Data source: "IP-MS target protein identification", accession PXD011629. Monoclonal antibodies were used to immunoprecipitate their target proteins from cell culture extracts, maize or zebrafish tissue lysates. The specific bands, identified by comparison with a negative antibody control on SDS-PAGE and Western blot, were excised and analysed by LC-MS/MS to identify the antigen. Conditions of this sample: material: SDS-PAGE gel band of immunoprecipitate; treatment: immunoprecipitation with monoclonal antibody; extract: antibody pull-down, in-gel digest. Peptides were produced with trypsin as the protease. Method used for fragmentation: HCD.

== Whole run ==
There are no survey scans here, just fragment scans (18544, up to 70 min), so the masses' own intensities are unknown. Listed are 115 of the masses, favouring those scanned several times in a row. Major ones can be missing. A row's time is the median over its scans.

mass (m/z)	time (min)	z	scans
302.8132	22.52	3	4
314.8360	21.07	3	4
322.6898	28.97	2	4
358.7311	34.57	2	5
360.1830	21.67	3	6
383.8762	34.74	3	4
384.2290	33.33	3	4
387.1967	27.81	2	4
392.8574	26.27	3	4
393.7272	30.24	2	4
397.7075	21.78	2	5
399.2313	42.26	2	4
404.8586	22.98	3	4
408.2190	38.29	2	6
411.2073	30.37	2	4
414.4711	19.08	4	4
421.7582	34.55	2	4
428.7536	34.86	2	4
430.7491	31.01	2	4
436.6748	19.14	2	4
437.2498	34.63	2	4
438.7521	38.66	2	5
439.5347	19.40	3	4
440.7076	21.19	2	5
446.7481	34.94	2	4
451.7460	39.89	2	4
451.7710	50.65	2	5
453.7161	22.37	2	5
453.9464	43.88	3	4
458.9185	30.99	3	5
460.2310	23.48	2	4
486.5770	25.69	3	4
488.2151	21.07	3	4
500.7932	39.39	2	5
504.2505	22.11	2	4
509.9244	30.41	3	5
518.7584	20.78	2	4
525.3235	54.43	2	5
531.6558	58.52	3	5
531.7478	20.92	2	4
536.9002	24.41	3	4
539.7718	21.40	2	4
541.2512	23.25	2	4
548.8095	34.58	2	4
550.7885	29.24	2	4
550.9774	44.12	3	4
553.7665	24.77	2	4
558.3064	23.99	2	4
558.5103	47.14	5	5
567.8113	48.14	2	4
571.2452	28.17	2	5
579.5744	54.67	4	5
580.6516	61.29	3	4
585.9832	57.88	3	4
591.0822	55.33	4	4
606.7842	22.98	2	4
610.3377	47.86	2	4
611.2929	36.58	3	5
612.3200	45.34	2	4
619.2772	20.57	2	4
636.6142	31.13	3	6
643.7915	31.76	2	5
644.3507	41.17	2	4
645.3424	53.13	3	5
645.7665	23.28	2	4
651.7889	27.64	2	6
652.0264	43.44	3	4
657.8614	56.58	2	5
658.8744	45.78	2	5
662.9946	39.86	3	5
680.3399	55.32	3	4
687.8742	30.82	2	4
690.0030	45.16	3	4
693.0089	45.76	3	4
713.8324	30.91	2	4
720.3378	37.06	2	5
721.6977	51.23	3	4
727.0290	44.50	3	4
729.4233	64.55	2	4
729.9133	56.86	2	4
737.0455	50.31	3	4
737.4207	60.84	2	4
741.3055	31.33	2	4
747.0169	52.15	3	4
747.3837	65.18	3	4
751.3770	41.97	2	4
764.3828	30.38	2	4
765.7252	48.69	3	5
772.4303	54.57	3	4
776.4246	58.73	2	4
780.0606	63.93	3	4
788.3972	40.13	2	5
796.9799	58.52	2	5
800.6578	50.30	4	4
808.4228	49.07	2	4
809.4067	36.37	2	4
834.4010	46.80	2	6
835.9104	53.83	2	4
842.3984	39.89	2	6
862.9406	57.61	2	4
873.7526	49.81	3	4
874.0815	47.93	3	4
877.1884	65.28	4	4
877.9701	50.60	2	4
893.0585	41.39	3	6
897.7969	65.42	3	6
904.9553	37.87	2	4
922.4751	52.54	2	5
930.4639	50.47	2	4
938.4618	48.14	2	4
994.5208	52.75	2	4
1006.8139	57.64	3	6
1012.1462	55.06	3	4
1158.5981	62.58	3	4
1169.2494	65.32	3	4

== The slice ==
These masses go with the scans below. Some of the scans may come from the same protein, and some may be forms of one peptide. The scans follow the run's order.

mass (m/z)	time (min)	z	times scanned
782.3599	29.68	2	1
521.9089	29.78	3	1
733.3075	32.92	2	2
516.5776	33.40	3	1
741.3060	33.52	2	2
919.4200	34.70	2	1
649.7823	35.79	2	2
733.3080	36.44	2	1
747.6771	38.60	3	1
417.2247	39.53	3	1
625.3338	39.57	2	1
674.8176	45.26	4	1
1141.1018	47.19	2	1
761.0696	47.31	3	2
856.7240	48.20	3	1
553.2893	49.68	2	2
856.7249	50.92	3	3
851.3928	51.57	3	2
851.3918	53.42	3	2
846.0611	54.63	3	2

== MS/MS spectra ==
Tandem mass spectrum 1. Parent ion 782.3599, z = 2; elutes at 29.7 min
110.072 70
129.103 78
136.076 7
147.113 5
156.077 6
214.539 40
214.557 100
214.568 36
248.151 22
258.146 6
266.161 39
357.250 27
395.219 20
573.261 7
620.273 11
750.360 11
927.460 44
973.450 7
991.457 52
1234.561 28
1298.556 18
First choice: HKFC[+57.0215]PPLC[+57.0215]TM[+15.9949]EK [90%]
Peak labels: 110.07 [imm. H] | 129.10 [y1-H2O] | 147.11 [y1] | 248.15 [b2-H2O] | 258.15 [y2-H2O] | 266.16 [b2] | 395.22 [b3-H2O] | 573.26 [b4] | 620.27 [y5-CH4SO] | 750.36 [precursor-CH4SO^2] | 927.46 [y8-CH4SO] | 973.45 [y8-H2O] | 991.46 [y8] | 1234.56 [y10-CH4SO] | 1298.56 [y10]

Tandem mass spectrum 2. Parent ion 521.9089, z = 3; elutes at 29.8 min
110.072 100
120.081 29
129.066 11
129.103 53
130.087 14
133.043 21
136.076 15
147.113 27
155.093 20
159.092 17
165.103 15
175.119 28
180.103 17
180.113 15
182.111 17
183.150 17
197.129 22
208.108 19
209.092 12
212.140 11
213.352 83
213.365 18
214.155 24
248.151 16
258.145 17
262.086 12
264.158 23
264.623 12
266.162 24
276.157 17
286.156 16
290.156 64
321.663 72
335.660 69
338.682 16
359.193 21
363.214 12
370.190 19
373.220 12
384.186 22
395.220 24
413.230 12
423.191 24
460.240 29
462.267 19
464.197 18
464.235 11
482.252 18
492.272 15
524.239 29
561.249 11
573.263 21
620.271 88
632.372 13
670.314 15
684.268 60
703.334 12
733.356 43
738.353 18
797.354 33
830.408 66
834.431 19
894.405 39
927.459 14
The same neutral mass as scan 1, at another charge and at about the same time. Shared peaks include scan 1's b2, b4 and y1.
First choice: HKFC[+57.0215]PPLC[+57.0215]TM[+15.9949]EK [99%]
Peak labels: 110.07 [imm. H] | 120.08 [imm. F] | 129.10 [y1-H2O] | 130.09 [y1-NH3] | 133.04 [imm. C(cam)] | 147.11 [y1] | 248.15 [b2-H2O] | 258.15 [y2-H2O] | 266.16 [b2] | 276.16 [y2] | 335.66 [b5^2] | 359.19 [y3-CH4SO] | 384.19 [b6^2] | 395.22 [b3-H2O] | 413.23 [b3] | 423.19 [y3] | 460.24 [y4-CH4SO] | 524.24 [y4] | 573.26 [b4] | 620.27 [y5-CH4SO] | 670.31 [b5] | 684.27 [y5] | 733.36 [y6-CH4SO] | 797.35 [y6] | 830.41 [y7-CH4SO] | 894.41 [y7] | 927.46 [y8-CH4SO]

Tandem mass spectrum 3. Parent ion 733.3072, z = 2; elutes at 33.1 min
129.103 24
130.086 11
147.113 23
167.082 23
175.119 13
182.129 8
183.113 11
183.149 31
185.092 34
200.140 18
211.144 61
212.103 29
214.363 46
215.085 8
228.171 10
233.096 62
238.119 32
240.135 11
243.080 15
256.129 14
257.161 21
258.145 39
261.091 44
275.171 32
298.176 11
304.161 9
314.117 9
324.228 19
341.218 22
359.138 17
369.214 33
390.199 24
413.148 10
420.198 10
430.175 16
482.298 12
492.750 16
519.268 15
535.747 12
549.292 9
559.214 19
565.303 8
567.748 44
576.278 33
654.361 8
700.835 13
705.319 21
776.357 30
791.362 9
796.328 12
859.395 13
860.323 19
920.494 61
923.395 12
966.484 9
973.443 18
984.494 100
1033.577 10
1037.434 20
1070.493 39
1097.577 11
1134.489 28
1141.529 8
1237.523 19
First choice: EMAPNM[+15.9949]AEWDQK [99%]
Peak labels: 129.10 [y1-H2O] | 130.09 [y1-NH3] | 147.11 [y1] | 233.10 [a2] | 243.08 [b2-H2O] | 257.16 [y2-H2O] | 258.15 [y2-NH3] | 261.09 [b2] | 275.17 [y2] | 314.12 [b3-H2O] | 359.14 [int. PNM[+15.9949]] | 390.20 [y3] | 430.18 [int. WDQ] | 535.75 [y9-CH4SO^2] | 559.21 [int. EWDQ] | 567.75 [y9^2] | 576.28 [y4] | 705.32 [y5] | 776.36 [y6] | 859.40 [y7-CH4SO] | 923.40 [y7] | 973.44 [y8-CH4SO] | 1037.43 [y8] | 1070.49 [y9-CH4SO] | 1134.49 [y9] | 1141.53 [y10-CH4SO]
Likely interfering peptide: ASPLLPANHVTM[+15.9949]AK (2+, m/z 733.39): 256.13 [b3] | 369.21 [b4] | 482.30 [b5] | 565.30 [y5] | 984.49 [y9] | 1097.58 [y10]

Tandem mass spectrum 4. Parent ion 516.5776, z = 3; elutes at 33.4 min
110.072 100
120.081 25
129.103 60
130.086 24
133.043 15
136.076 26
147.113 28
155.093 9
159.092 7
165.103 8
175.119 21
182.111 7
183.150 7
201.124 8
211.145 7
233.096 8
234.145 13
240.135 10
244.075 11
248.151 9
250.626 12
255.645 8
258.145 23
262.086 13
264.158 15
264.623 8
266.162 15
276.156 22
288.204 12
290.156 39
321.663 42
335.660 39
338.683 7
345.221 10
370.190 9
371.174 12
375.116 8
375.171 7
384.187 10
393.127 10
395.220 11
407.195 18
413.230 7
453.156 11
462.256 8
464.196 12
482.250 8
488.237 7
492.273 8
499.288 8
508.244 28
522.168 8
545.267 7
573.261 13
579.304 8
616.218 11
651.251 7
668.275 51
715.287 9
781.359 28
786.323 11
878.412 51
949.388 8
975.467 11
Relative to scan 2, the neutral mass is about 15.99 Da lighter. Recurring here: that scan's b2, b3, b4, b5^2, b6^2, y1 and y2. Shifted by that mass: scan 2's y3 to 407.20, y4 to 508.24, y5 to 668.28, y6 to 781.36, y7 to 878.41.
First choice: HKFC[+57.0215]PPLC[+57.0215]TMEK [99%]
Peak labels: 110.07 [imm. H] | 120.08 [imm. F] | 129.10 [y1-H2O] | 130.09 [y1-NH3] | 133.04 [imm. C(cam)] | 147.11 [y1] | 183.15 [int. PL-CO] | 211.15 [int. PL] | 233.10 [int. TM] | 244.08 [int. C[+57.0215]T-H2O] | 248.15 [b2-H2O] | 258.15 [y2-H2O] | 262.09 [int. C[+57.0215]T] | 266.16 [b2] | 276.16 [y2] | 335.66 [b5^2] | 371.17 [int. PLC[+57.0215]] | 375.12 [int. C[+57.0215]TM-H2O] | 375.17 [int. LC[+57.0215]T] | 384.19 [b6^2] | 393.13 [int. C[+57.0215]TM] | 395.22 [b3-H2O] | 407.20 [y3] | 413.23 [b3] | 488.24 [y8^2] | 508.24 [y4] | 522.17 [int. C[+57.0215]TME] | 545.27 [a4] | 573.26 [b4] | 651.25 [y5-NH3] | 668.28 [y5] | 781.36 [y6] | 878.41 [y7] | 975.47 [y8]

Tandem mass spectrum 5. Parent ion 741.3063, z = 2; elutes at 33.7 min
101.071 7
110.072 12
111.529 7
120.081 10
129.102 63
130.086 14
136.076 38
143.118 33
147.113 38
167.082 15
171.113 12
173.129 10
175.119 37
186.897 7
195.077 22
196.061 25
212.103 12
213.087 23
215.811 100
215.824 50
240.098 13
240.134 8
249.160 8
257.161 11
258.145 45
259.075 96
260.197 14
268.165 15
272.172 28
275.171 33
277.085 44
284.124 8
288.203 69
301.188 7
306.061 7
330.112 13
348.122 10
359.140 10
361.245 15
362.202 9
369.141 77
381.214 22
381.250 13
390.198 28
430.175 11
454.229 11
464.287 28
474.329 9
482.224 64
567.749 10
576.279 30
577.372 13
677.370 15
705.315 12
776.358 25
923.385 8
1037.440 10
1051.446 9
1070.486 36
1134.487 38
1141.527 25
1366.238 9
Relative to scan 3, this peptide measures about 16.00 Da heavier. Shared peaks include scan 3's y3, y4, y5, y6, y7, y8, y9 and y9^2. Shifted by that mass: scan 3's b2 to 277.09.
First choice: EM[+15.9949]APNM[+15.9949]AEWDQK [99%]
Peak labels: 101.07 [imm. Q] | 129.10 [y1-H2O] | 130.09 [y1-NH3] | 147.11 [y1] | 213.09 [b2-CH4SO] | 257.16 [y2-H2O] | 258.15 [y2-NH3] | 259.08 [b2-H2O] | 275.17 [y2] | 277.09 [b2] | 284.12 [b3-CH4SO] | 330.11 [b3-H2O] | 348.12 [b3] | 359.14 [int. PNM[+15.9949]] | 390.20 [y3] | 430.18 [int. WDQ] | 567.75 [y9^2] | 576.28 [y4] | 705.32 [y5] | 776.36 [y6] | 923.39 [y7] | 1037.44 [y8] | 1070.49 [y9-CH4SO] | 1134.49 [y9] | 1141.53 [y10-CH4SO]

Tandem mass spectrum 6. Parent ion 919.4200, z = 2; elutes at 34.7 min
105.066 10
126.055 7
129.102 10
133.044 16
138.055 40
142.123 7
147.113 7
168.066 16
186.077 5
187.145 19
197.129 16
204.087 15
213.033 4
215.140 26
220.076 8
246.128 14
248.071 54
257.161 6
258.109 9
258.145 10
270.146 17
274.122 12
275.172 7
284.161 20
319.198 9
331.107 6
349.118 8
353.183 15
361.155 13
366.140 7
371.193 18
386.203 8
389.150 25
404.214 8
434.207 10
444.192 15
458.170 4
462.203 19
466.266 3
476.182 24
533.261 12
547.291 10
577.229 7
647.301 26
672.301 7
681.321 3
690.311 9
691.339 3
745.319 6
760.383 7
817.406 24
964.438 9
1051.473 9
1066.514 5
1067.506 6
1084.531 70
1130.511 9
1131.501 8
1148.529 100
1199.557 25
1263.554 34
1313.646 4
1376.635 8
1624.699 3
First choice: LTSC[+57.0215]IDPSM[+15.9949]GLNEEQK [99%]
Peak labels: 129.10 [y1-H2O] | 133.04 [imm. C(cam)] | 147.11 [y1] | 187.15 [a2] | 197.13 [b2-H2O] | 215.14 [b2] | 220.08 [int. SC[+57.0215]-CO] | 246.13 [int. C[+57.0215]I-CO] | 248.07 [int. SC[+57.0215]] | 257.16 [y2-H2O] | 258.11 [int. EQ] | 258.15 [y2-NH3] | 274.12 [int. C[+57.0215]I] | 275.17 [y2] | 284.16 [b3-H2O] | 331.11 [int. TSC[+57.0215]-H2O] | 349.12 [int. TSC[+57.0215]] | 361.16 [int. SC[+57.0215]I] | 386.20 [y3-H2O] | 389.15 [int. C[+57.0215]ID] | 404.21 [y3] | 434.21 [a4] | 444.19 [b4-H2O] | 462.20 [b4] | 476.18 [int. SC[+57.0215]ID] | 533.26 [y4] | 647.30 [y5] | 672.30 [b6-H2O] | 690.31 [b6] | 760.38 [y6] | 817.41 [y7] | 964.44 [y8] | 1051.47 [y9] | 1084.53 [y10-CH4SO] | 1130.51 [y10-H2O] | 1131.50 [y10-NH3] | 1148.53 [y10] | 1199.56 [y11-CH4SO] | 1263.55 [y11] | 1376.64 [y12]

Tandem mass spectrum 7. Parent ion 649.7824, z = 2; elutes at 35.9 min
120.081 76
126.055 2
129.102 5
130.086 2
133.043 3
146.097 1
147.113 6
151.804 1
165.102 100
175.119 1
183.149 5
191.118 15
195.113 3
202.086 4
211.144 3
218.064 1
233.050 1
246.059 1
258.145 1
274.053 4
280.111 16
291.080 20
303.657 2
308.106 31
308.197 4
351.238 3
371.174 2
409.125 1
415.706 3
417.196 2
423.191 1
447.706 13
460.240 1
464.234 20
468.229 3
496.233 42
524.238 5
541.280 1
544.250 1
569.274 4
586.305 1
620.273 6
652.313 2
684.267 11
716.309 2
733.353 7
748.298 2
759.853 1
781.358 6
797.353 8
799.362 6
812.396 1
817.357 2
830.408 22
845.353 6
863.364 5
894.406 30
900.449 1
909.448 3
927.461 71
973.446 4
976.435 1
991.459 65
Against scan 2, this peptide measures about 265.15 Da lighter. Shared peaks include that scan's y1, y3, y4, y5, y6 and y7. Shifted by that mass: scan 2's b4 to 308.11 (b2 here).
First choice: FC[+57.0215]PPLC[+57.0215]TM[+15.9949]EK [99%]
Peak labels: 120.08 [imm. F] | 129.10 [y1-H2O] | 130.09 [y1-NH3] | 133.04 [imm. C(cam)] | 147.11 [y1] | 183.15 [int. PL-CO] | 195.11 [int. PP] | 211.14 [int. PL] | 258.15 [y2-H2O] | 280.11 [a2] | 308.11 [b2] | 308.20 [int. PPL] | 371.17 [int. PLC[+57.0215]] | 415.71 [y7-CH4SO^2] | 423.19 [y3] | 447.71 [y7^2] | 460.24 [y4-CH4SO] | 464.23 [y8-CH4SO^2] | 468.23 [int. C[+57.0215]PPL] | 496.23 [y8^2] | 524.24 [y4] | 569.27 [int. PPLC[+57.0215]T] | 620.27 [y5-CH4SO] | 684.27 [y5] | 716.31 [int. PPLC[+57.0215]TM[+15.9949]] | 733.35 [y6-CH4SO] | 748.30 [int. PLC[+57.0215]TM[+15.9949]E] | 797.35 [y6] | 830.41 [y7-CH4SO] | 894.41 [y7] | 927.46 [y8-CH4SO] | 973.45 [y8-H2O] | 991.46 [y8]

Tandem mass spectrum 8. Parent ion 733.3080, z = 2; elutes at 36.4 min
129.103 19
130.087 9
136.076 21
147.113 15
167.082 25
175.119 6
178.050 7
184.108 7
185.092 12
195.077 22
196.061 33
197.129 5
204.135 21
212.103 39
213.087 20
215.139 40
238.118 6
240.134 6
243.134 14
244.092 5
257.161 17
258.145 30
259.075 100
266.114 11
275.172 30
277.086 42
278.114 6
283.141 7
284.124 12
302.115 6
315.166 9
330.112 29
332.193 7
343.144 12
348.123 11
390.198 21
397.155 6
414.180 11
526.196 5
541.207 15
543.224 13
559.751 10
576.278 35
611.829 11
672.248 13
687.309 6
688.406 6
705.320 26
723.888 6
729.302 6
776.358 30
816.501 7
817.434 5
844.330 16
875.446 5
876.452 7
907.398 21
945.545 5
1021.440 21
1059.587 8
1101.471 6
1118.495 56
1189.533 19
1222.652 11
The same precursor as scan 3, but 3 min later. A modification may sit on another residue here, which would move the fragments between the two sites. Shared peaks include scan 3's y1, y2, y3, y4, y5 and y6.
First choice: EM[+15.9949]APNMAEWDQK [99%]
Peak labels: 129.10 [y1-H2O] | 130.09 [y1-NH3] | 147.11 [y1] | 184.11 [int. PN-CO] | 212.10 [int. PN] | 213.09 [b2-CH4SO] | 244.09 [int. DQ] | 257.16 [y2-H2O] | 258.15 [y2-NH3] | 259.08 [b2-H2O] | 275.17 [y2] | 277.09 [b2] | 283.14 [int. APN] | 284.12 [b3-CH4SO] | 302.12 [int. WD] | 330.11 [b3-H2O] | 343.14 [int. PNM] | 348.12 [b3] | 390.20 [y3] | 414.18 [int. APNM] | 541.21 [b5-H2O] | 543.22 [int. PNMAE] | 559.75 [y9^2] | 576.28 [y4] | 672.25 [b6-H2O] | 687.31 [y5-H2O] | 705.32 [y5] | 729.30 [int. PNMAEW] | 776.36 [y6] | 907.40 [y7] | 1021.44 [y8] | 1101.47 [y9-NH3] | 1118.50 [y9] | 1189.53 [y10]

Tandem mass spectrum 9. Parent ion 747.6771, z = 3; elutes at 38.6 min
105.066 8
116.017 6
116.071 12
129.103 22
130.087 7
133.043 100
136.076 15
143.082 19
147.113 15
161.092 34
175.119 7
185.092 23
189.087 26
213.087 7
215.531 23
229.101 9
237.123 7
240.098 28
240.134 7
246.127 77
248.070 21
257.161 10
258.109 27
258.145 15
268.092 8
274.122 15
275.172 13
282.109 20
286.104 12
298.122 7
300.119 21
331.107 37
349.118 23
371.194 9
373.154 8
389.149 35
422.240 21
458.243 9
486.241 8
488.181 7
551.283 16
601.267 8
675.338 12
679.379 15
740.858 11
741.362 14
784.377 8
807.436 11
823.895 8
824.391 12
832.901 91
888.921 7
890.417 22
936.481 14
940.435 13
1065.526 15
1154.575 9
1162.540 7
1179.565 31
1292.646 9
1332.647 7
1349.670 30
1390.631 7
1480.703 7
First choice: TSC[+57.0215]IDPSMGLNEEQKEFQK [99%]
Peak labels: 129.10 [y1-H2O] | 130.09 [y1-NH3] | 133.04 [imm. C(cam)] | 147.11 [y1] | 161.09 [a2] | 185.09 [int. PS] | 189.09 [b2] | 213.09 [int. DP] | 240.10 [int. EQ-H2O] | 246.13 [int. C[+57.0215]I-CO] | 248.07 [int. SC[+57.0215]] | 257.16 [y2-H2O] | 258.11 [int. EQ] | 258.15 [y2-NH3] | 274.12 [int. C[+57.0215]I] | 275.17 [y2] | 282.11 [int. DPS-H2O] | 300.12 [int. DPS] | 331.11 [b3-H2O] | 349.12 [b3] | 373.15 [int. PSMG] | 389.15 [int. C[+57.0215]ID] | 422.24 [y3] | 486.24 [int. PSMGL] | 551.28 [y4] | 675.34 [y11^2] | 679.38 [y5] | 740.86 [y12^2] | 741.36 [y12^2 13C] | 784.38 [y13^2] | 807.44 [y6] | 823.90 [y14-H2O^2] | 824.39 [y14-NH3^2] | 832.90 [y14^2] | 890.42 [y15^2] | 936.48 [y7] | 1065.53 [y8] | 1162.54 [y9-NH3] | 1179.57 [y9] | 1292.65 [y10] | 1332.65 [y11-NH3] | 1349.67 [y11] | 1480.70 [y12]

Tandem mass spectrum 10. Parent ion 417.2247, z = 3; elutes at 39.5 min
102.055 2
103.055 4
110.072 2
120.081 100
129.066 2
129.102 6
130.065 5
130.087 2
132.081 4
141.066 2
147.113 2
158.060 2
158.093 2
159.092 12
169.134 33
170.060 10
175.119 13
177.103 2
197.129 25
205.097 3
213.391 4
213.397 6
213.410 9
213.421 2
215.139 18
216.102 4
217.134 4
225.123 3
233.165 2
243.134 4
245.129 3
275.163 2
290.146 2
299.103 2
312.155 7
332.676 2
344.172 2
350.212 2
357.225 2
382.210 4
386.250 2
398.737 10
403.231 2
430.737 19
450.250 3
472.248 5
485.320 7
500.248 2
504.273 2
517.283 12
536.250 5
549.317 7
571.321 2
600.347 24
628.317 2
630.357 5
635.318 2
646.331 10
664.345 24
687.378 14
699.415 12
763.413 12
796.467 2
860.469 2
First choice: ELFPVDVM[+15.9949]RK [99%]
Peak labels: 102.06 [a1] | 120.08 [imm. F] | 129.10 [y1-H2O] | 130.09 [y1-NH3] | 147.11 [y1] | 169.13 [int. PV-CO] | 197.13 [int. PV] | 215.14 [a2] | 217.13 [int. FP-CO] | 225.12 [b2-H2O] | 243.13 [b2] | 245.13 [int. FP] | 275.16 [y4^2] | 312.16 [int. PVD] | 332.68 [y5^2] | 350.21 [y6-CH4SO^2] | 382.21 [y6^2] | 386.25 [y3-CH4SO] | 398.74 [y7-CH4SO^2] | 430.74 [y7^2] | 450.25 [y3] | 485.32 [y4-CH4SO] | 504.27 [y8^2] | 549.32 [y4] | 600.35 [y5-CH4SO] | 646.33 [y5-H2O] | 664.35 [y5] | 699.42 [y6-CH4SO] | 763.41 [y6] | 796.47 [y7-CH4SO] | 860.47 [y7]

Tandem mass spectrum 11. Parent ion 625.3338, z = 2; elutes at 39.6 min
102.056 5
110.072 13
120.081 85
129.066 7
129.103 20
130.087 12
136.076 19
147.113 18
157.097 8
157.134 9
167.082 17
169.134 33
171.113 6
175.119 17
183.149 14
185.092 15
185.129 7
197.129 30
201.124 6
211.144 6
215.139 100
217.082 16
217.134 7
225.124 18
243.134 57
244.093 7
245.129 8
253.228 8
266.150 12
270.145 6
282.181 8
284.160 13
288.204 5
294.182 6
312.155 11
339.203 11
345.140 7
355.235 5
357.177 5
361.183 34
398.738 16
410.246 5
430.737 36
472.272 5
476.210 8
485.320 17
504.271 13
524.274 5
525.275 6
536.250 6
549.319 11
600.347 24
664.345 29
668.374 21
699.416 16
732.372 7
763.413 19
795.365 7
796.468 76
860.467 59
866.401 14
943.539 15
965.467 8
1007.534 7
The same neutral mass as scan 10, at another charge and at about the same time. Recurring here: that scan's b2, y1, y4, y5, y6, y7, y7^2 and y8^2.
First choice: ELFPVDVM[+15.9949]RK [99%]
Peak labels: 102.06 [a1] | 120.08 [imm. F] | 129.10 [y1-H2O] | 130.09 [y1-NH3] | 147.11 [y1] | 169.13 [int. PV-CO] | 197.13 [int. PV] | 215.14 [a2] | 217.13 [int. FP-CO] | 225.12 [b2-H2O] | 243.13 [b2] | 245.13 [int. FP] | 312.16 [int. PVD] | 398.74 [y7-CH4SO^2] | 430.74 [y7^2] | 472.27 [y8-CH4SO^2] | 485.32 [y4-CH4SO] | 504.27 [y8^2] | 549.32 [y4] | 600.35 [y5-CH4SO] | 664.35 [y5] | 699.42 [y6-CH4SO] | 763.41 [y6] | 796.47 [y7-CH4SO] | 860.47 [y7] | 943.54 [y8-CH4SO] | 1007.53 [y8]

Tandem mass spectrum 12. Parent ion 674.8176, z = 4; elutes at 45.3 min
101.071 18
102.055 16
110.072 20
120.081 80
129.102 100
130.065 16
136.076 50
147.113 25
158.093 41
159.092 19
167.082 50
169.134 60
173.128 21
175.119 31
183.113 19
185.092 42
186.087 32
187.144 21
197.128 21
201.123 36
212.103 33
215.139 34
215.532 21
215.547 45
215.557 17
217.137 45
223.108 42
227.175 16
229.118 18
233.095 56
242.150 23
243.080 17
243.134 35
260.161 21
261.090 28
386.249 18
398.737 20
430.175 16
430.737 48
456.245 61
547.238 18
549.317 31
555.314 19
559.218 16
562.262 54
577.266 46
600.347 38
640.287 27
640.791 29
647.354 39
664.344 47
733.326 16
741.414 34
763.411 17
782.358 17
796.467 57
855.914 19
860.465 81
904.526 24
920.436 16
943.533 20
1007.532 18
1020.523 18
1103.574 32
Against scan 11, the neutral mass is about 1446.59 Da heavier. Recurring here: scan 11's y1, y4, y5, y6, y7, y7^2 and y8.
First choice: EMAPNM[+15.9949]AEWDQKELFPVDVM[+15.9949]RK [90%]
Peak labels: 101.07 [imm. Q] | 102.06 [a1] | 120.08 [imm. F] | 129.10 [y1-H2O] | 147.11 [y1] | 159.09 [imm. W] | 233.10 [a2] | 243.08 [b2-H2O] | 261.09 [b2] | 386.25 [y3-CH4SO] | 398.74 [y7-CH4SO^2] | 430.18 [int. WDQ] | 430.74 [y7^2] | 549.32 [y4] | 559.22 [int. EWDQ] | 600.35 [y5-CH4SO] | 664.34 [y5] | 763.41 [y6] | 796.47 [y7-CH4SO] | 860.47 [y7] | 943.53 [y8-CH4SO] | 1007.53 [y8]

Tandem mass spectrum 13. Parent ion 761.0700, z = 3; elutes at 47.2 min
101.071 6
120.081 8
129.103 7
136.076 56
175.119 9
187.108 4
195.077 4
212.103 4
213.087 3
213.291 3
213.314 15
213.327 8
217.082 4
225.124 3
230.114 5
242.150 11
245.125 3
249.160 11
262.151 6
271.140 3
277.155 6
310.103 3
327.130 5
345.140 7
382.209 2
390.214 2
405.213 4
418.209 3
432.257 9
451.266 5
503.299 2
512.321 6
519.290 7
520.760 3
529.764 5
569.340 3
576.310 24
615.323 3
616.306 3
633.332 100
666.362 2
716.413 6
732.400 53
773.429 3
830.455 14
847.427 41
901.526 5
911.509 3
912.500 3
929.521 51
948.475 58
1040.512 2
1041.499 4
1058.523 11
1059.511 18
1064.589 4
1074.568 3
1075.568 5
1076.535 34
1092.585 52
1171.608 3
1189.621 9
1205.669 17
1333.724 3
First choice: KAAQLGFGGVYIQTDVGGSGLSR [99%]
Peak labels: 101.07 [imm. Q] | 120.08 [imm. F] | 136.08 [imm. Y] | 175.12 [y1] | 212.10 [int. QT-H2O] | 217.08 [int. TD] | 230.11 [int. QT] | 242.15 [int. QL] | 245.13 [y2-NH3] | 249.16 [int. YI-CO] | 262.15 [y2] | 271.14 [int. AAQ] | 277.16 [int. YI] | 327.13 [int. QTD-H2O] | 345.14 [int. QTD] | 382.21 [b4-NH3] | 405.21 [int. YIQ] | 432.26 [y4] | 512.32 [b5] | 519.29 [y5] | 529.76 [y11-H2O^2] | 569.34 [b6] | 576.31 [y6] | 615.32 [y7-H2O] | 616.31 [y7-NH3] | 633.33 [y7] | 716.41 [b7] | 732.40 [y8] | 773.43 [b8] | 830.46 [b9] | 847.43 [y9] | 901.53 [a10] | 911.51 [b10-H2O] | 912.50 [b10-NH3] | 929.52 [b10] | 948.48 [y10] | 1058.52 [y11-H2O] | 1059.51 [y11-NH3] | 1064.59 [a11] | 1074.57 [b11-H2O] | 1075.57 [b11-NH3] | 1076.54 [y11] | 1092.59 [b11] | 1171.61 [y12-H2O] | 1189.62 [y12] | 1205.67 [b12] | 1333.72 [b13]

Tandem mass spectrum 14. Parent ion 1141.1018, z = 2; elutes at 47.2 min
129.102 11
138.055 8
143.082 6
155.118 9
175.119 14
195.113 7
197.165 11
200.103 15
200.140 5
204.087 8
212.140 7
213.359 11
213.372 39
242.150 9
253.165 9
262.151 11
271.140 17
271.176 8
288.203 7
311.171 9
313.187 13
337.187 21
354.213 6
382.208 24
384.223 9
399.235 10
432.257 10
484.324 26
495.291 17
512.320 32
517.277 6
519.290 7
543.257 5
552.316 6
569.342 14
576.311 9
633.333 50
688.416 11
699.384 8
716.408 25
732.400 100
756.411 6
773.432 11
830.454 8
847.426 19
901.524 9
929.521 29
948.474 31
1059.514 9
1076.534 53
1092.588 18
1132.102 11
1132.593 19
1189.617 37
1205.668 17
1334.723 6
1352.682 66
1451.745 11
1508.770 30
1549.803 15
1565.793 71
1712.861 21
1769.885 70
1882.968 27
Same neutral mass as scan 13, in a different charge state and at about the same time. Shared peaks include scan 13's y5, y6, y7, y8, y9, y10, y11 and y12.
First choice: KAAQLGFGGVYIQTDVGGSGLSR [99%]
Peak labels: 143.08 [int. AA] | 175.12 [y1] | 200.10 [int. AQ] | 200.14 [b2] | 242.15 [int. QL] | 253.17 [b3-H2O] | 262.15 [y2] | 271.14 [int. AAQ] | 271.18 [b3] | 313.19 [int. AQL] | 382.21 [b4-NH3] | 384.22 [int. AAQL] | 399.24 [b4] | 432.26 [y4] | 484.32 [a5] | 495.29 [b5-NH3] | 512.32 [b5] | 519.29 [y5] | 552.32 [b6-NH3] | 569.34 [b6] | 576.31 [y6] | 633.33 [y7] | 688.42 [a7] | 699.38 [b7-NH3] | 716.41 [b7] | 732.40 [y8] | 756.41 [b8-NH3] | 773.43 [b8] | 830.45 [b9] | 847.43 [y9] | 901.52 [a10] | 929.52 [b10] | 948.47 [y10] | 1059.51 [y11-NH3] | 1076.53 [y11] | 1092.59 [b11] | 1132.10 [precursor-H2O^2] | 1132.59 [precursor-NH3^2] | 1189.62 [y12] | 1205.67 [b12] | 1352.68 [y13] | 1451.75 [y14] | 1508.77 [y15] | 1549.80 [b15] | 1565.79 [y16] | 1712.86 [y17] | 1769.89 [y18] | 1882.97 [y19]

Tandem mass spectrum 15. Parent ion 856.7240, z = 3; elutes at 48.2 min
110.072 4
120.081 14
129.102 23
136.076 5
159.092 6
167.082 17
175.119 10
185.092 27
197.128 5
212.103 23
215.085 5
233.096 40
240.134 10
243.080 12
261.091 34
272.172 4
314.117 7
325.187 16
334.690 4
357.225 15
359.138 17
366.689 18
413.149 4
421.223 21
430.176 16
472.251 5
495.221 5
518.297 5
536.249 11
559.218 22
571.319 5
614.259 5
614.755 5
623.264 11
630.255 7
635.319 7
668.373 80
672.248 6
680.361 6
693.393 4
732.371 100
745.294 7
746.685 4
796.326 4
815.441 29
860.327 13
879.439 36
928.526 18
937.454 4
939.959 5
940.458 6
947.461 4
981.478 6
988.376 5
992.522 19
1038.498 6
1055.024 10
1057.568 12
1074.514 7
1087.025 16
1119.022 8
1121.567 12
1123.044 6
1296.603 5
Compared with scan 12, this peptide measures about 128.09 Da lighter. Recurring here: that scan's b2. Moved by the same mass, divided by the ion's charge: that scan's y4 to 421.22 (y3 here), y5 to 536.25 (y4 here), y6 to 635.32 (y5 here), y7 to 732.37 (y6 here), y7^2 to 366.69 (y6^2 here).
First choice: EMAPNM[+15.9949]AEWDQKELFPVDVM[+15.9949]R [99%]
Peak labels: 120.08 [imm. F] | 159.09 [imm. W] | 175.12 [y1] | 197.13 [int. PV] | 212.10 [int. PN] | 233.10 [a2] | 243.08 [b2-H2O] | 261.09 [b2] | 314.12 [b3-H2O] | 334.69 [y6-CH4SO^2] | 357.23 [y3-CH4SO] | 359.14 [int. PNM[+15.9949]] | 366.69 [y6^2] | 421.22 [y3] | 430.18 [int. WDQ] | 472.25 [y4-CH4SO] | 518.30 [int. KELF] | 536.25 [y4] | 559.22 [int. EWDQ] | 571.32 [y5-CH4SO] | 635.32 [y5] | 668.37 [y6-CH4SO] | 672.25 [b6-H2O] | 680.36 [y11-H2O^2] | 732.37 [y6] | 745.29 [int. PNM[+15.9949]AEW] | 815.44 [y7-CH4SO] | 879.44 [y7] | 928.53 [y8-CH4SO] | 939.96 [y15^2] | 940.46 [y15^2 13C] | 992.52 [y8] | 1057.57 [y9-CH4SO] | 1087.03 [y18-CH4SO^2] | 1119.02 [y18^2] | 1121.57 [y9]

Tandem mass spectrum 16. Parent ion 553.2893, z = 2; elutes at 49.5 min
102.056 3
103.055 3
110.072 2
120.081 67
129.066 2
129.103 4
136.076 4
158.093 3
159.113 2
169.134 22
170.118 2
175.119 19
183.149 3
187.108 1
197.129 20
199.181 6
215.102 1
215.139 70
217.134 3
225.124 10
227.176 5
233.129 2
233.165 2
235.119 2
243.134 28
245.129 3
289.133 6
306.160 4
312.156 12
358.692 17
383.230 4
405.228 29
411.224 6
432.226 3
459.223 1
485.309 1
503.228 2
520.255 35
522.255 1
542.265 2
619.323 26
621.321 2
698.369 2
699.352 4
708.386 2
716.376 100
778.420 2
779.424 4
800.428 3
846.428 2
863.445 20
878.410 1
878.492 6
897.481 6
Against scan 10, this peptide measures about 144.09 Da lighter. Shared peaks include scan 10's b2. Moved by the same mass: that scan's y3 to 306.16 (y2 here), y4 to 405.23 (y3 here), y5 to 520.26 (y4 here), y6 to 619.32 (y5 here), y7 to 716.38 (y6 here).
First choice: ELFPVDVMR [99%]
Peak labels: 102.06 [a1] | 120.08 [imm. F] | 158.09 [y1-NH3] | 169.13 [int. PV-CO] | 175.12 [y1] | 187.11 [int. VD-CO] | 197.13 [int. PV] | 215.10 [int. VD] | 215.14 [a2] | 217.13 [int. FP-CO] | 225.12 [b2-H2O] | 243.13 [b2] | 245.13 [int. FP] | 289.13 [y2-NH3] | 306.16 [y2] | 312.16 [int. PVD] | 358.69 [y6^2] | 405.23 [y3] | 411.22 [int. PVDV] | 432.23 [y7^2] | 459.22 [int. FPVD] | 503.23 [y4-NH3] | 520.26 [y4] | 542.27 [int. PVDVM] | 619.32 [y5] | 698.37 [y6-H2O] | 699.35 [y6-NH3] | 716.38 [y6] | 863.45 [y7]

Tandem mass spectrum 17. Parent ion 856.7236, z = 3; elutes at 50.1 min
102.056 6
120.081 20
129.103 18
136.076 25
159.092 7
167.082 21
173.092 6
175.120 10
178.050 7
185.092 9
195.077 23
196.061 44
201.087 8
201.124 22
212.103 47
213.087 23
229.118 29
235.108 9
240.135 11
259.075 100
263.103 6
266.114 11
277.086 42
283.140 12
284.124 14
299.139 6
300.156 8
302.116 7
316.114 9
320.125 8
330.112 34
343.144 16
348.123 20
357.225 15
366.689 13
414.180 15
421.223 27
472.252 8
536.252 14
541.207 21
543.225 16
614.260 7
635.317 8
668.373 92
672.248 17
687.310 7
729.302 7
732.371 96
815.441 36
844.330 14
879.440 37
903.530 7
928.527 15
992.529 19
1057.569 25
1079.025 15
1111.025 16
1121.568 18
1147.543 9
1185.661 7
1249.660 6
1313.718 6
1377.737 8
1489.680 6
Same precursor as scan 15, but 2 min later. A modification may sit on another residue here, which would move the fragments between the two sites. Shared peaks include scan 15's y3, y4, y5, y6, y6^2, y7, y8 and y9.
First choice: EM[+15.9949]APNMAEWDQKELFPVDVM[+15.9949]R [99%]
Peak labels: 102.06 [a1] | 120.08 [imm. F] | 159.09 [imm. W] | 173.09 [int. AE-CO] | 175.12 [y1] | 201.09 [int. AE] | 212.10 [int. PN] | 213.09 [b2-CH4SO] | 259.08 [b2-H2O] | 277.09 [b2] | 283.14 [int. APN] | 284.12 [b3-CH4SO] | 302.12 [int. WD] | 320.13 [a3] | 330.11 [b3-H2O] | 343.14 [int. PNM] | 348.12 [b3] | 357.23 [y3-CH4SO] | 366.69 [y6^2] | 414.18 [int. APNM] | 421.22 [y3] | 472.25 [y4-CH4SO] | 536.25 [y4] | 541.21 [b5-H2O] | 543.23 [int. PNMAE] | 635.32 [y5] | 668.37 [y6-CH4SO] | 672.25 [b6-H2O] | 729.30 [int. PNMAEW] | 732.37 [y6] | 815.44 [y7-CH4SO] | 879.44 [y7] | 928.53 [y8-CH4SO] | 992.53 [y8] | 1057.57 [y9-CH4SO] | 1079.03 [y18-CH4SO^2] | 1111.03 [y18^2] | 1121.57 [y9] | 1185.66 [y10-CH4SO] | 1249.66 [y10] | 1313.72 [y11-CH4SO]

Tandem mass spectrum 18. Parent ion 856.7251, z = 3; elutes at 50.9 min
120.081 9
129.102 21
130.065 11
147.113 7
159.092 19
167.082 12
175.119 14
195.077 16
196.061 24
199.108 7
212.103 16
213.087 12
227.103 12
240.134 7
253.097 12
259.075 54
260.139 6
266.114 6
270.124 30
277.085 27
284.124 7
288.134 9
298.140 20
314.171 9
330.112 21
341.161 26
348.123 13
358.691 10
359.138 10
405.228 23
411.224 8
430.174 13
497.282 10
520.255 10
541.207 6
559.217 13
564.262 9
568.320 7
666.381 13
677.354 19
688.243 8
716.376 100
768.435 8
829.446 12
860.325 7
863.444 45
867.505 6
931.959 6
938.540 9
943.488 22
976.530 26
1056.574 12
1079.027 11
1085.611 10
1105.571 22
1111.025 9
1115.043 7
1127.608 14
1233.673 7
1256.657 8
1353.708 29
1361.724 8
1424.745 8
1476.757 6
Same precursor as scan 17. A modification may sit on another residue here, which would move the fragments between the two sites. Shared peaks include that scan's b2, b3, y1 and y18^2.
First choice: EM[+15.9949]APNM[+15.9949]AEWDQKELFPVDVMR [99%]
Peak labels: 120.08 [imm. F] | 159.09 [imm. W] | 175.12 [y1] | 212.10 [int. PN] | 213.09 [b2-CH4SO] | 259.08 [b2-H2O] | 277.09 [b2] | 284.12 [b3-CH4SO] | 314.17 [int. VDV] | 330.11 [b3-H2O] | 348.12 [b3] | 358.69 [y6^2] | 359.14 [int. PNM[+15.9949]] | 405.23 [y3] | 411.22 [int. PVDV] | 430.17 [int. WDQ] | 520.26 [y4] | 541.21 [b5-H2O] | 559.22 [b5] | 688.24 [b6-H2O] | 716.38 [y6] | 863.44 [y7] | 931.96 [y15^2] | 976.53 [y8] | 1079.03 [y18-CH4SO^2] | 1105.57 [y9] | 1111.03 [y18^2] | 1233.67 [y10] | 1361.72 [y11] | 1476.76 [y12]

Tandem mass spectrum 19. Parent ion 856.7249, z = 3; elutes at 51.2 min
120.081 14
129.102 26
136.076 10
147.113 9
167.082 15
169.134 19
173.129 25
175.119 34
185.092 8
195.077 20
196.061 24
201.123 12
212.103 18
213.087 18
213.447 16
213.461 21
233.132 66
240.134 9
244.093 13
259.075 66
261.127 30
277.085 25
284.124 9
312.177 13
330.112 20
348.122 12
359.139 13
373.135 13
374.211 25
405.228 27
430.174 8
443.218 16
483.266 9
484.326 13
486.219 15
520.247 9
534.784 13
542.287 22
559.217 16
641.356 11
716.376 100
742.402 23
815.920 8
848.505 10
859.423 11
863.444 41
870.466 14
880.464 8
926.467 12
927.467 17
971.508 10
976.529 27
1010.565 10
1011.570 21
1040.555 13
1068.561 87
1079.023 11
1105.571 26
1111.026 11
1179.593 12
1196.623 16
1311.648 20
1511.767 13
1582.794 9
The same precursor as scan 18 and at about the same time. Shared peaks include scan 18's b5, y1, y3, y6, y7, y8, y9 and y18^2.
First choice: EM[+15.9949]APNM[+15.9949]AEWDQKELFPVDVMR [99%]
Peak labels: 120.08 [imm. F] | 175.12 [y1] | 213.09 [b2-CH4SO] | 259.08 [b2-H2O] | 277.09 [b2] | 284.12 [b3-CH4SO] | 330.11 [b3-H2O] | 348.12 [b3] | 359.14 [int. PNM[+15.9949]] | 405.23 [y3] | 430.17 [int. WDQ] | 559.22 [b5] | 716.38 [y6] | 863.44 [y7] | 976.53 [y8] | 1079.02 [y18-CH4SO^2] | 1105.57 [y9] | 1111.03 [y18^2]

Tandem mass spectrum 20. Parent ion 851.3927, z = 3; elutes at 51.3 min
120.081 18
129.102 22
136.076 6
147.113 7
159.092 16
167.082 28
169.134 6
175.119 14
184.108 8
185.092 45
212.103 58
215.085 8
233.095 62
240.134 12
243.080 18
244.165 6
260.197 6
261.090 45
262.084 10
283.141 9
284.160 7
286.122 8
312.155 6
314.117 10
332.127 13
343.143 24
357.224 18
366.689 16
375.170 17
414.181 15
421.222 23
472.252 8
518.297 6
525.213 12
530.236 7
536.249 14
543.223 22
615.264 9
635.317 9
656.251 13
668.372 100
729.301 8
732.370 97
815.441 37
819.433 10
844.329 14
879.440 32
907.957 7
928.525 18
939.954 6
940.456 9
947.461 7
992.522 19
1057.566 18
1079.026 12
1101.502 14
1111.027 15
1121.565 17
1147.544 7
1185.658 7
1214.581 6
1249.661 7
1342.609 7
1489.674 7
Against scan 17, this peptide measures about 15.99 Da lighter. The peaks in common include scan 17's y5, y6, y6^2, y7, y8, y9, y10 and y18^2. Moved by the same mass: scan 17's b2 to 261.09, b3 to 332.13.
First choice: EMAPNMAEWDQKELFPVDVM[+15.9949]R [99%]
Peak labels: 120.08 [imm. F] | 159.09 [imm. W] | 175.12 [y1] | 184.11 [int. PN-CO] | 212.10 [int. PN] | 233.10 [a2] | 243.08 [b2-H2O] | 261.09 [b2] | 283.14 [int. APN] | 312.16 [int. PVD] | 314.12 [b3-H2O] | 332.13 [b3] | 343.14 [int. PNM] | 357.22 [y3-CH4SO] | 366.69 [y6^2] | 414.18 [int. MAPN] | 421.22 [y3] | 472.25 [y4-CH4SO] | 518.30 [int. KELF] | 525.21 [b5-H2O] | 536.25 [y4] | 543.22 [b5] | 635.32 [y5] | 656.25 [b6-H2O] | 668.37 [y6-CH4SO] | 729.30 [int. PNMAEW] | 732.37 [y6] | 815.44 [y7-CH4SO] | 879.44 [y7] | 907.96 [y15-CH4SO^2] | 928.53 [y8-CH4SO] | 939.95 [y15^2] | 940.46 [y15^2 13C] | 992.52 [y8] | 1057.57 [y9-CH4SO] | 1079.03 [y18-CH4SO^2] | 1111.03 [y18^2] | 1121.57 [y9] | 1185.66 [y10-CH4SO] | 1249.66 [y10]

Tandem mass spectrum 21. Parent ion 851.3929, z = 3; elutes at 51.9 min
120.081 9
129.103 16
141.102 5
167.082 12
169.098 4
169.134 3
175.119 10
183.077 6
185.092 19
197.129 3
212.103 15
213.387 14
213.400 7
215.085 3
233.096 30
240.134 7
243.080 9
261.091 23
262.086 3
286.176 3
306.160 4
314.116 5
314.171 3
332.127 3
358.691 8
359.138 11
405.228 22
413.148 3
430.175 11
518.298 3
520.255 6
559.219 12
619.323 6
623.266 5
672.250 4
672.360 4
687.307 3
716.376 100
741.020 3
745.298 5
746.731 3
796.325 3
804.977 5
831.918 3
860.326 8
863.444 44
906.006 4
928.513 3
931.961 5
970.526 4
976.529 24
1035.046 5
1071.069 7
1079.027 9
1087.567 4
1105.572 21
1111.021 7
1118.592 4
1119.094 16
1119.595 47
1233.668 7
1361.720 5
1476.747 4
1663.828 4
The same precursor as scan 20. A modification may sit on another residue here, which would move the fragments between the two sites. The peaks in common include scan 20's b2, b3, y1 and y18^2.
First choice: EMAPNM[+15.9949]AEWDQKELFPVDVMR [99%]
Peak labels: 120.08 [imm. F] | 141.10 [int. AP-CO] | 169.10 [int. AP] | 169.13 [int. PV-CO] | 175.12 [y1] | 197.13 [int. PV] | 212.10 [int. PN] | 233.10 [a2] | 243.08 [b2-H2O] | 261.09 [b2] | 262.09 [int. NM[+15.9949]] | 306.16 [y2] | 314.12 [b3-H2O] | 314.17 [int. VDV] | 332.13 [b3] | 358.69 [y6^2] | 359.14 [int. PNM[+15.9949]] | 405.23 [y3] | 430.18 [int. WDQ] | 518.30 [int. KELF] | 520.26 [y4] | 559.22 [int. EWDQ] | 619.32 [y5] | 672.25 [b6-H2O] | 672.36 [y11-H2O^2] | 716.38 [y6] | 741.02 [y18^3] | 745.30 [int. PNM[+15.9949]AEW] | 831.92 [y13^2] | 863.44 [y7] | 931.96 [y15^2] | 976.53 [y8] | 1079.03 [y18-CH4SO^2] | 1087.57 [y9-H2O] | 1105.57 [y9] | 1111.02 [y18^2] | 1233.67 [y10] | 1361.72 [y11] | 1476.75 [y12]

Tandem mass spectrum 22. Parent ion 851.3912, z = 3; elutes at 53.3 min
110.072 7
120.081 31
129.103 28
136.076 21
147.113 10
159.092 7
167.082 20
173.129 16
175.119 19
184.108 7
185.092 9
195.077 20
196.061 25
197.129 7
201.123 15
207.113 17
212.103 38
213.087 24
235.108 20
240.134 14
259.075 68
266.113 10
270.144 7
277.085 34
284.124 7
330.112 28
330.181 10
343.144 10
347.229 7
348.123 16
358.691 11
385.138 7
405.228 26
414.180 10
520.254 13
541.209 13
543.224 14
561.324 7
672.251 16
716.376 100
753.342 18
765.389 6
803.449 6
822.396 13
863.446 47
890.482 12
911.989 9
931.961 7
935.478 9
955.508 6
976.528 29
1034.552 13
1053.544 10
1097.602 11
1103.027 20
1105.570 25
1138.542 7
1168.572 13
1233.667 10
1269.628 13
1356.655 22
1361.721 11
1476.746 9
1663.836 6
Same precursor as scan 21. A modification may sit on another residue here, which would move the fragments between the two sites. Shared peaks include that scan's y6^2, y7, y8, y9, y10, y11, y12 and y15^2.
First choice: EM[+15.9949]APNMAEWDQKELFPVDVMR [99%]
Peak labels: 120.08 [imm. F] | 159.09 [imm. W] | 175.12 [y1] | 184.11 [int. PN-CO] | 197.13 [int. PV] | 212.10 [int. PN] | 213.09 [b2-CH4SO] | 259.08 [b2-H2O] | 277.09 [b2] | 284.12 [b3-CH4SO] | 330.11 [b3-H2O] | 343.14 [int. PNM] | 348.12 [b3] | 358.69 [y6^2] | 405.23 [y3] | 414.18 [int. APNM] | 520.25 [y4] | 541.21 [b5-H2O] | 543.22 [int. PNMAE] | 672.25 [b6-H2O] | 716.38 [y6] | 863.45 [y7] | 931.96 [y15^2] | 976.53 [y8] | 1103.03 [y18^2] | 1105.57 [y9] | 1138.54 [y19^2] | 1233.67 [y10] | 1361.72 [y11] | 1476.75 [y12]

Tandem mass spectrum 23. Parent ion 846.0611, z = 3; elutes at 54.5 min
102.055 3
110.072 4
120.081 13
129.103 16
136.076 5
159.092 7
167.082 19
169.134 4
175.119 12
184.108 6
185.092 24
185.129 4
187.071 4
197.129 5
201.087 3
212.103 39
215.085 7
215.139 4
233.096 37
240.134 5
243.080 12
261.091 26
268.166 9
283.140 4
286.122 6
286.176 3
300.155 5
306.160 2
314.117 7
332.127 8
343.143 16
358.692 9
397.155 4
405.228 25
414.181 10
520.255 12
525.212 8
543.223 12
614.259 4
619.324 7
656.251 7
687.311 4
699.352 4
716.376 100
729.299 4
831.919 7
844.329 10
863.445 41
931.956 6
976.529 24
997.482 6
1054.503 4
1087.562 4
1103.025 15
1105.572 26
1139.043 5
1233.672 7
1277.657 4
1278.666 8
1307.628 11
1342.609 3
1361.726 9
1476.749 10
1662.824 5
Compared with scan 22, the neutral mass is about 15.99 Da lighter. The peaks in common include scan 22's y7, y8, y9, y10, y11, y12, y15^2 and y18^2. Moved by the same mass: scan 22's b2 to 261.09, b3 to 332.13.
First choice: EMAPNMAEWDQKELFPVDVMR [99%]
Peak labels: 102.06 [a1] | 120.08 [imm. F] | 159.09 [imm. W] | 169.13 [int. PV-CO] | 175.12 [y1] | 184.11 [int. PN-CO] | 197.13 [int. PV] | 201.09 [int. AE] | 212.10 [int. PN] | 233.10 [a2] | 243.08 [b2-H2O] | 261.09 [b2] | 283.14 [int. APN] | 306.16 [y2] | 314.12 [b3-H2O] | 332.13 [b3] | 343.14 [int. PNM] | 358.69 [y6^2] | 405.23 [y3] | 414.18 [int. MAPN] | 520.26 [y4] | 525.21 [b5-H2O] | 543.22 [b5] | 619.32 [y5] | 656.25 [b6-H2O] | 699.35 [y6-NH3] | 716.38 [y6] | 729.30 [int. PNMAEW] | 831.92 [y13^2] | 863.45 [y7] | 931.96 [y15^2] | 976.53 [y8] | 997.48 [y16^2] | 1054.50 [y17^2] | 1087.56 [y9-H2O] | 1103.03 [y18^2] | 1105.57 [y9] | 1233.67 [y10] | 1361.73 [y11] | 1476.75 [y12] | 1662.82 [y13]

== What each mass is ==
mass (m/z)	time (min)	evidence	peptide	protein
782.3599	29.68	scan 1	HKFC[+57.0215]PPLC[+57.0215]TM[+15.9949]EK	ACAD8
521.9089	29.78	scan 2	HKFC[+57.0215]PPLC[+57.0215]TM[+15.9949]EK	ACAD8
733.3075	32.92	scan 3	EMAPNM[+15.9949]AEWDQK	ACAD8
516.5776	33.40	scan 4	HKFC[+57.0215]PPLC[+57.0215]TMEK	ACAD8
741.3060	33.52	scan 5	EM[+15.9949]APNM[+15.9949]AEWDQK	ACAD8
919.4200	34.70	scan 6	LTSC[+57.0215]IDPSM[+15.9949]GLNEEQK	ACAD8
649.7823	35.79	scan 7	FC[+57.0215]PPLC[+57.0215]TM[+15.9949]EK	ACAD8
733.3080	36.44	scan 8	EM[+15.9949]APNMAEWDQK	ACAD8
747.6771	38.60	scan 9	TSC[+57.0215]IDPSMGLNEEQKEFQK	ACAD8
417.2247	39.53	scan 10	ELFPVDVM[+15.9949]RK	ACAD8
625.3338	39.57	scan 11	ELFPVDVM[+15.9949]RK	ACAD8
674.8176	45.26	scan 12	EMAPNM[+15.9949]AEWDQKELFPVDVM[+15.9949]RK	ACAD8
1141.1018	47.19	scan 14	KAAQLGFGGVYIQTDVGGSGLSR	ACAD8
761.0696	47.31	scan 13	KAAQLGFGGVYIQTDVGGSGLSR	ACAD8
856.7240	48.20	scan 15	EMAPNM[+15.9949]AEWDQKELFPVDVM[+15.9949]R	ACAD8
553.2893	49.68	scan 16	ELFPVDVMR	ACAD8
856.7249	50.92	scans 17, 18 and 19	EM[+15.9949]APNM[+15.9949]AEWDQKELFPVDVMR	ACAD8
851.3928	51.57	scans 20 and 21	EMAPNM[+15.9949]AEWDQKELFPVDVMR	ACAD8
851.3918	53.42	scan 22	EM[+15.9949]APNMAEWDQKELFPVDVMR	ACAD8
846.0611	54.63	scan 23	EMAPNMAEWDQKELFPVDVMR	ACAD8

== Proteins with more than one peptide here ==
- Scans 1, 2, 3, 4, 5, 6, 7, 8, 9, 10, 11, 12, 13, 14, 15, 16, 17, 18, 19, 20, 21, 22 and 23: 10 peptides of Isobutyryl-CoA dehydrogenase, mitochondrial (ACAD8, Q9UKU7, Homo sapiens). These scans cover residues 31-50, 59-102 and 143-154 of its 415 residues.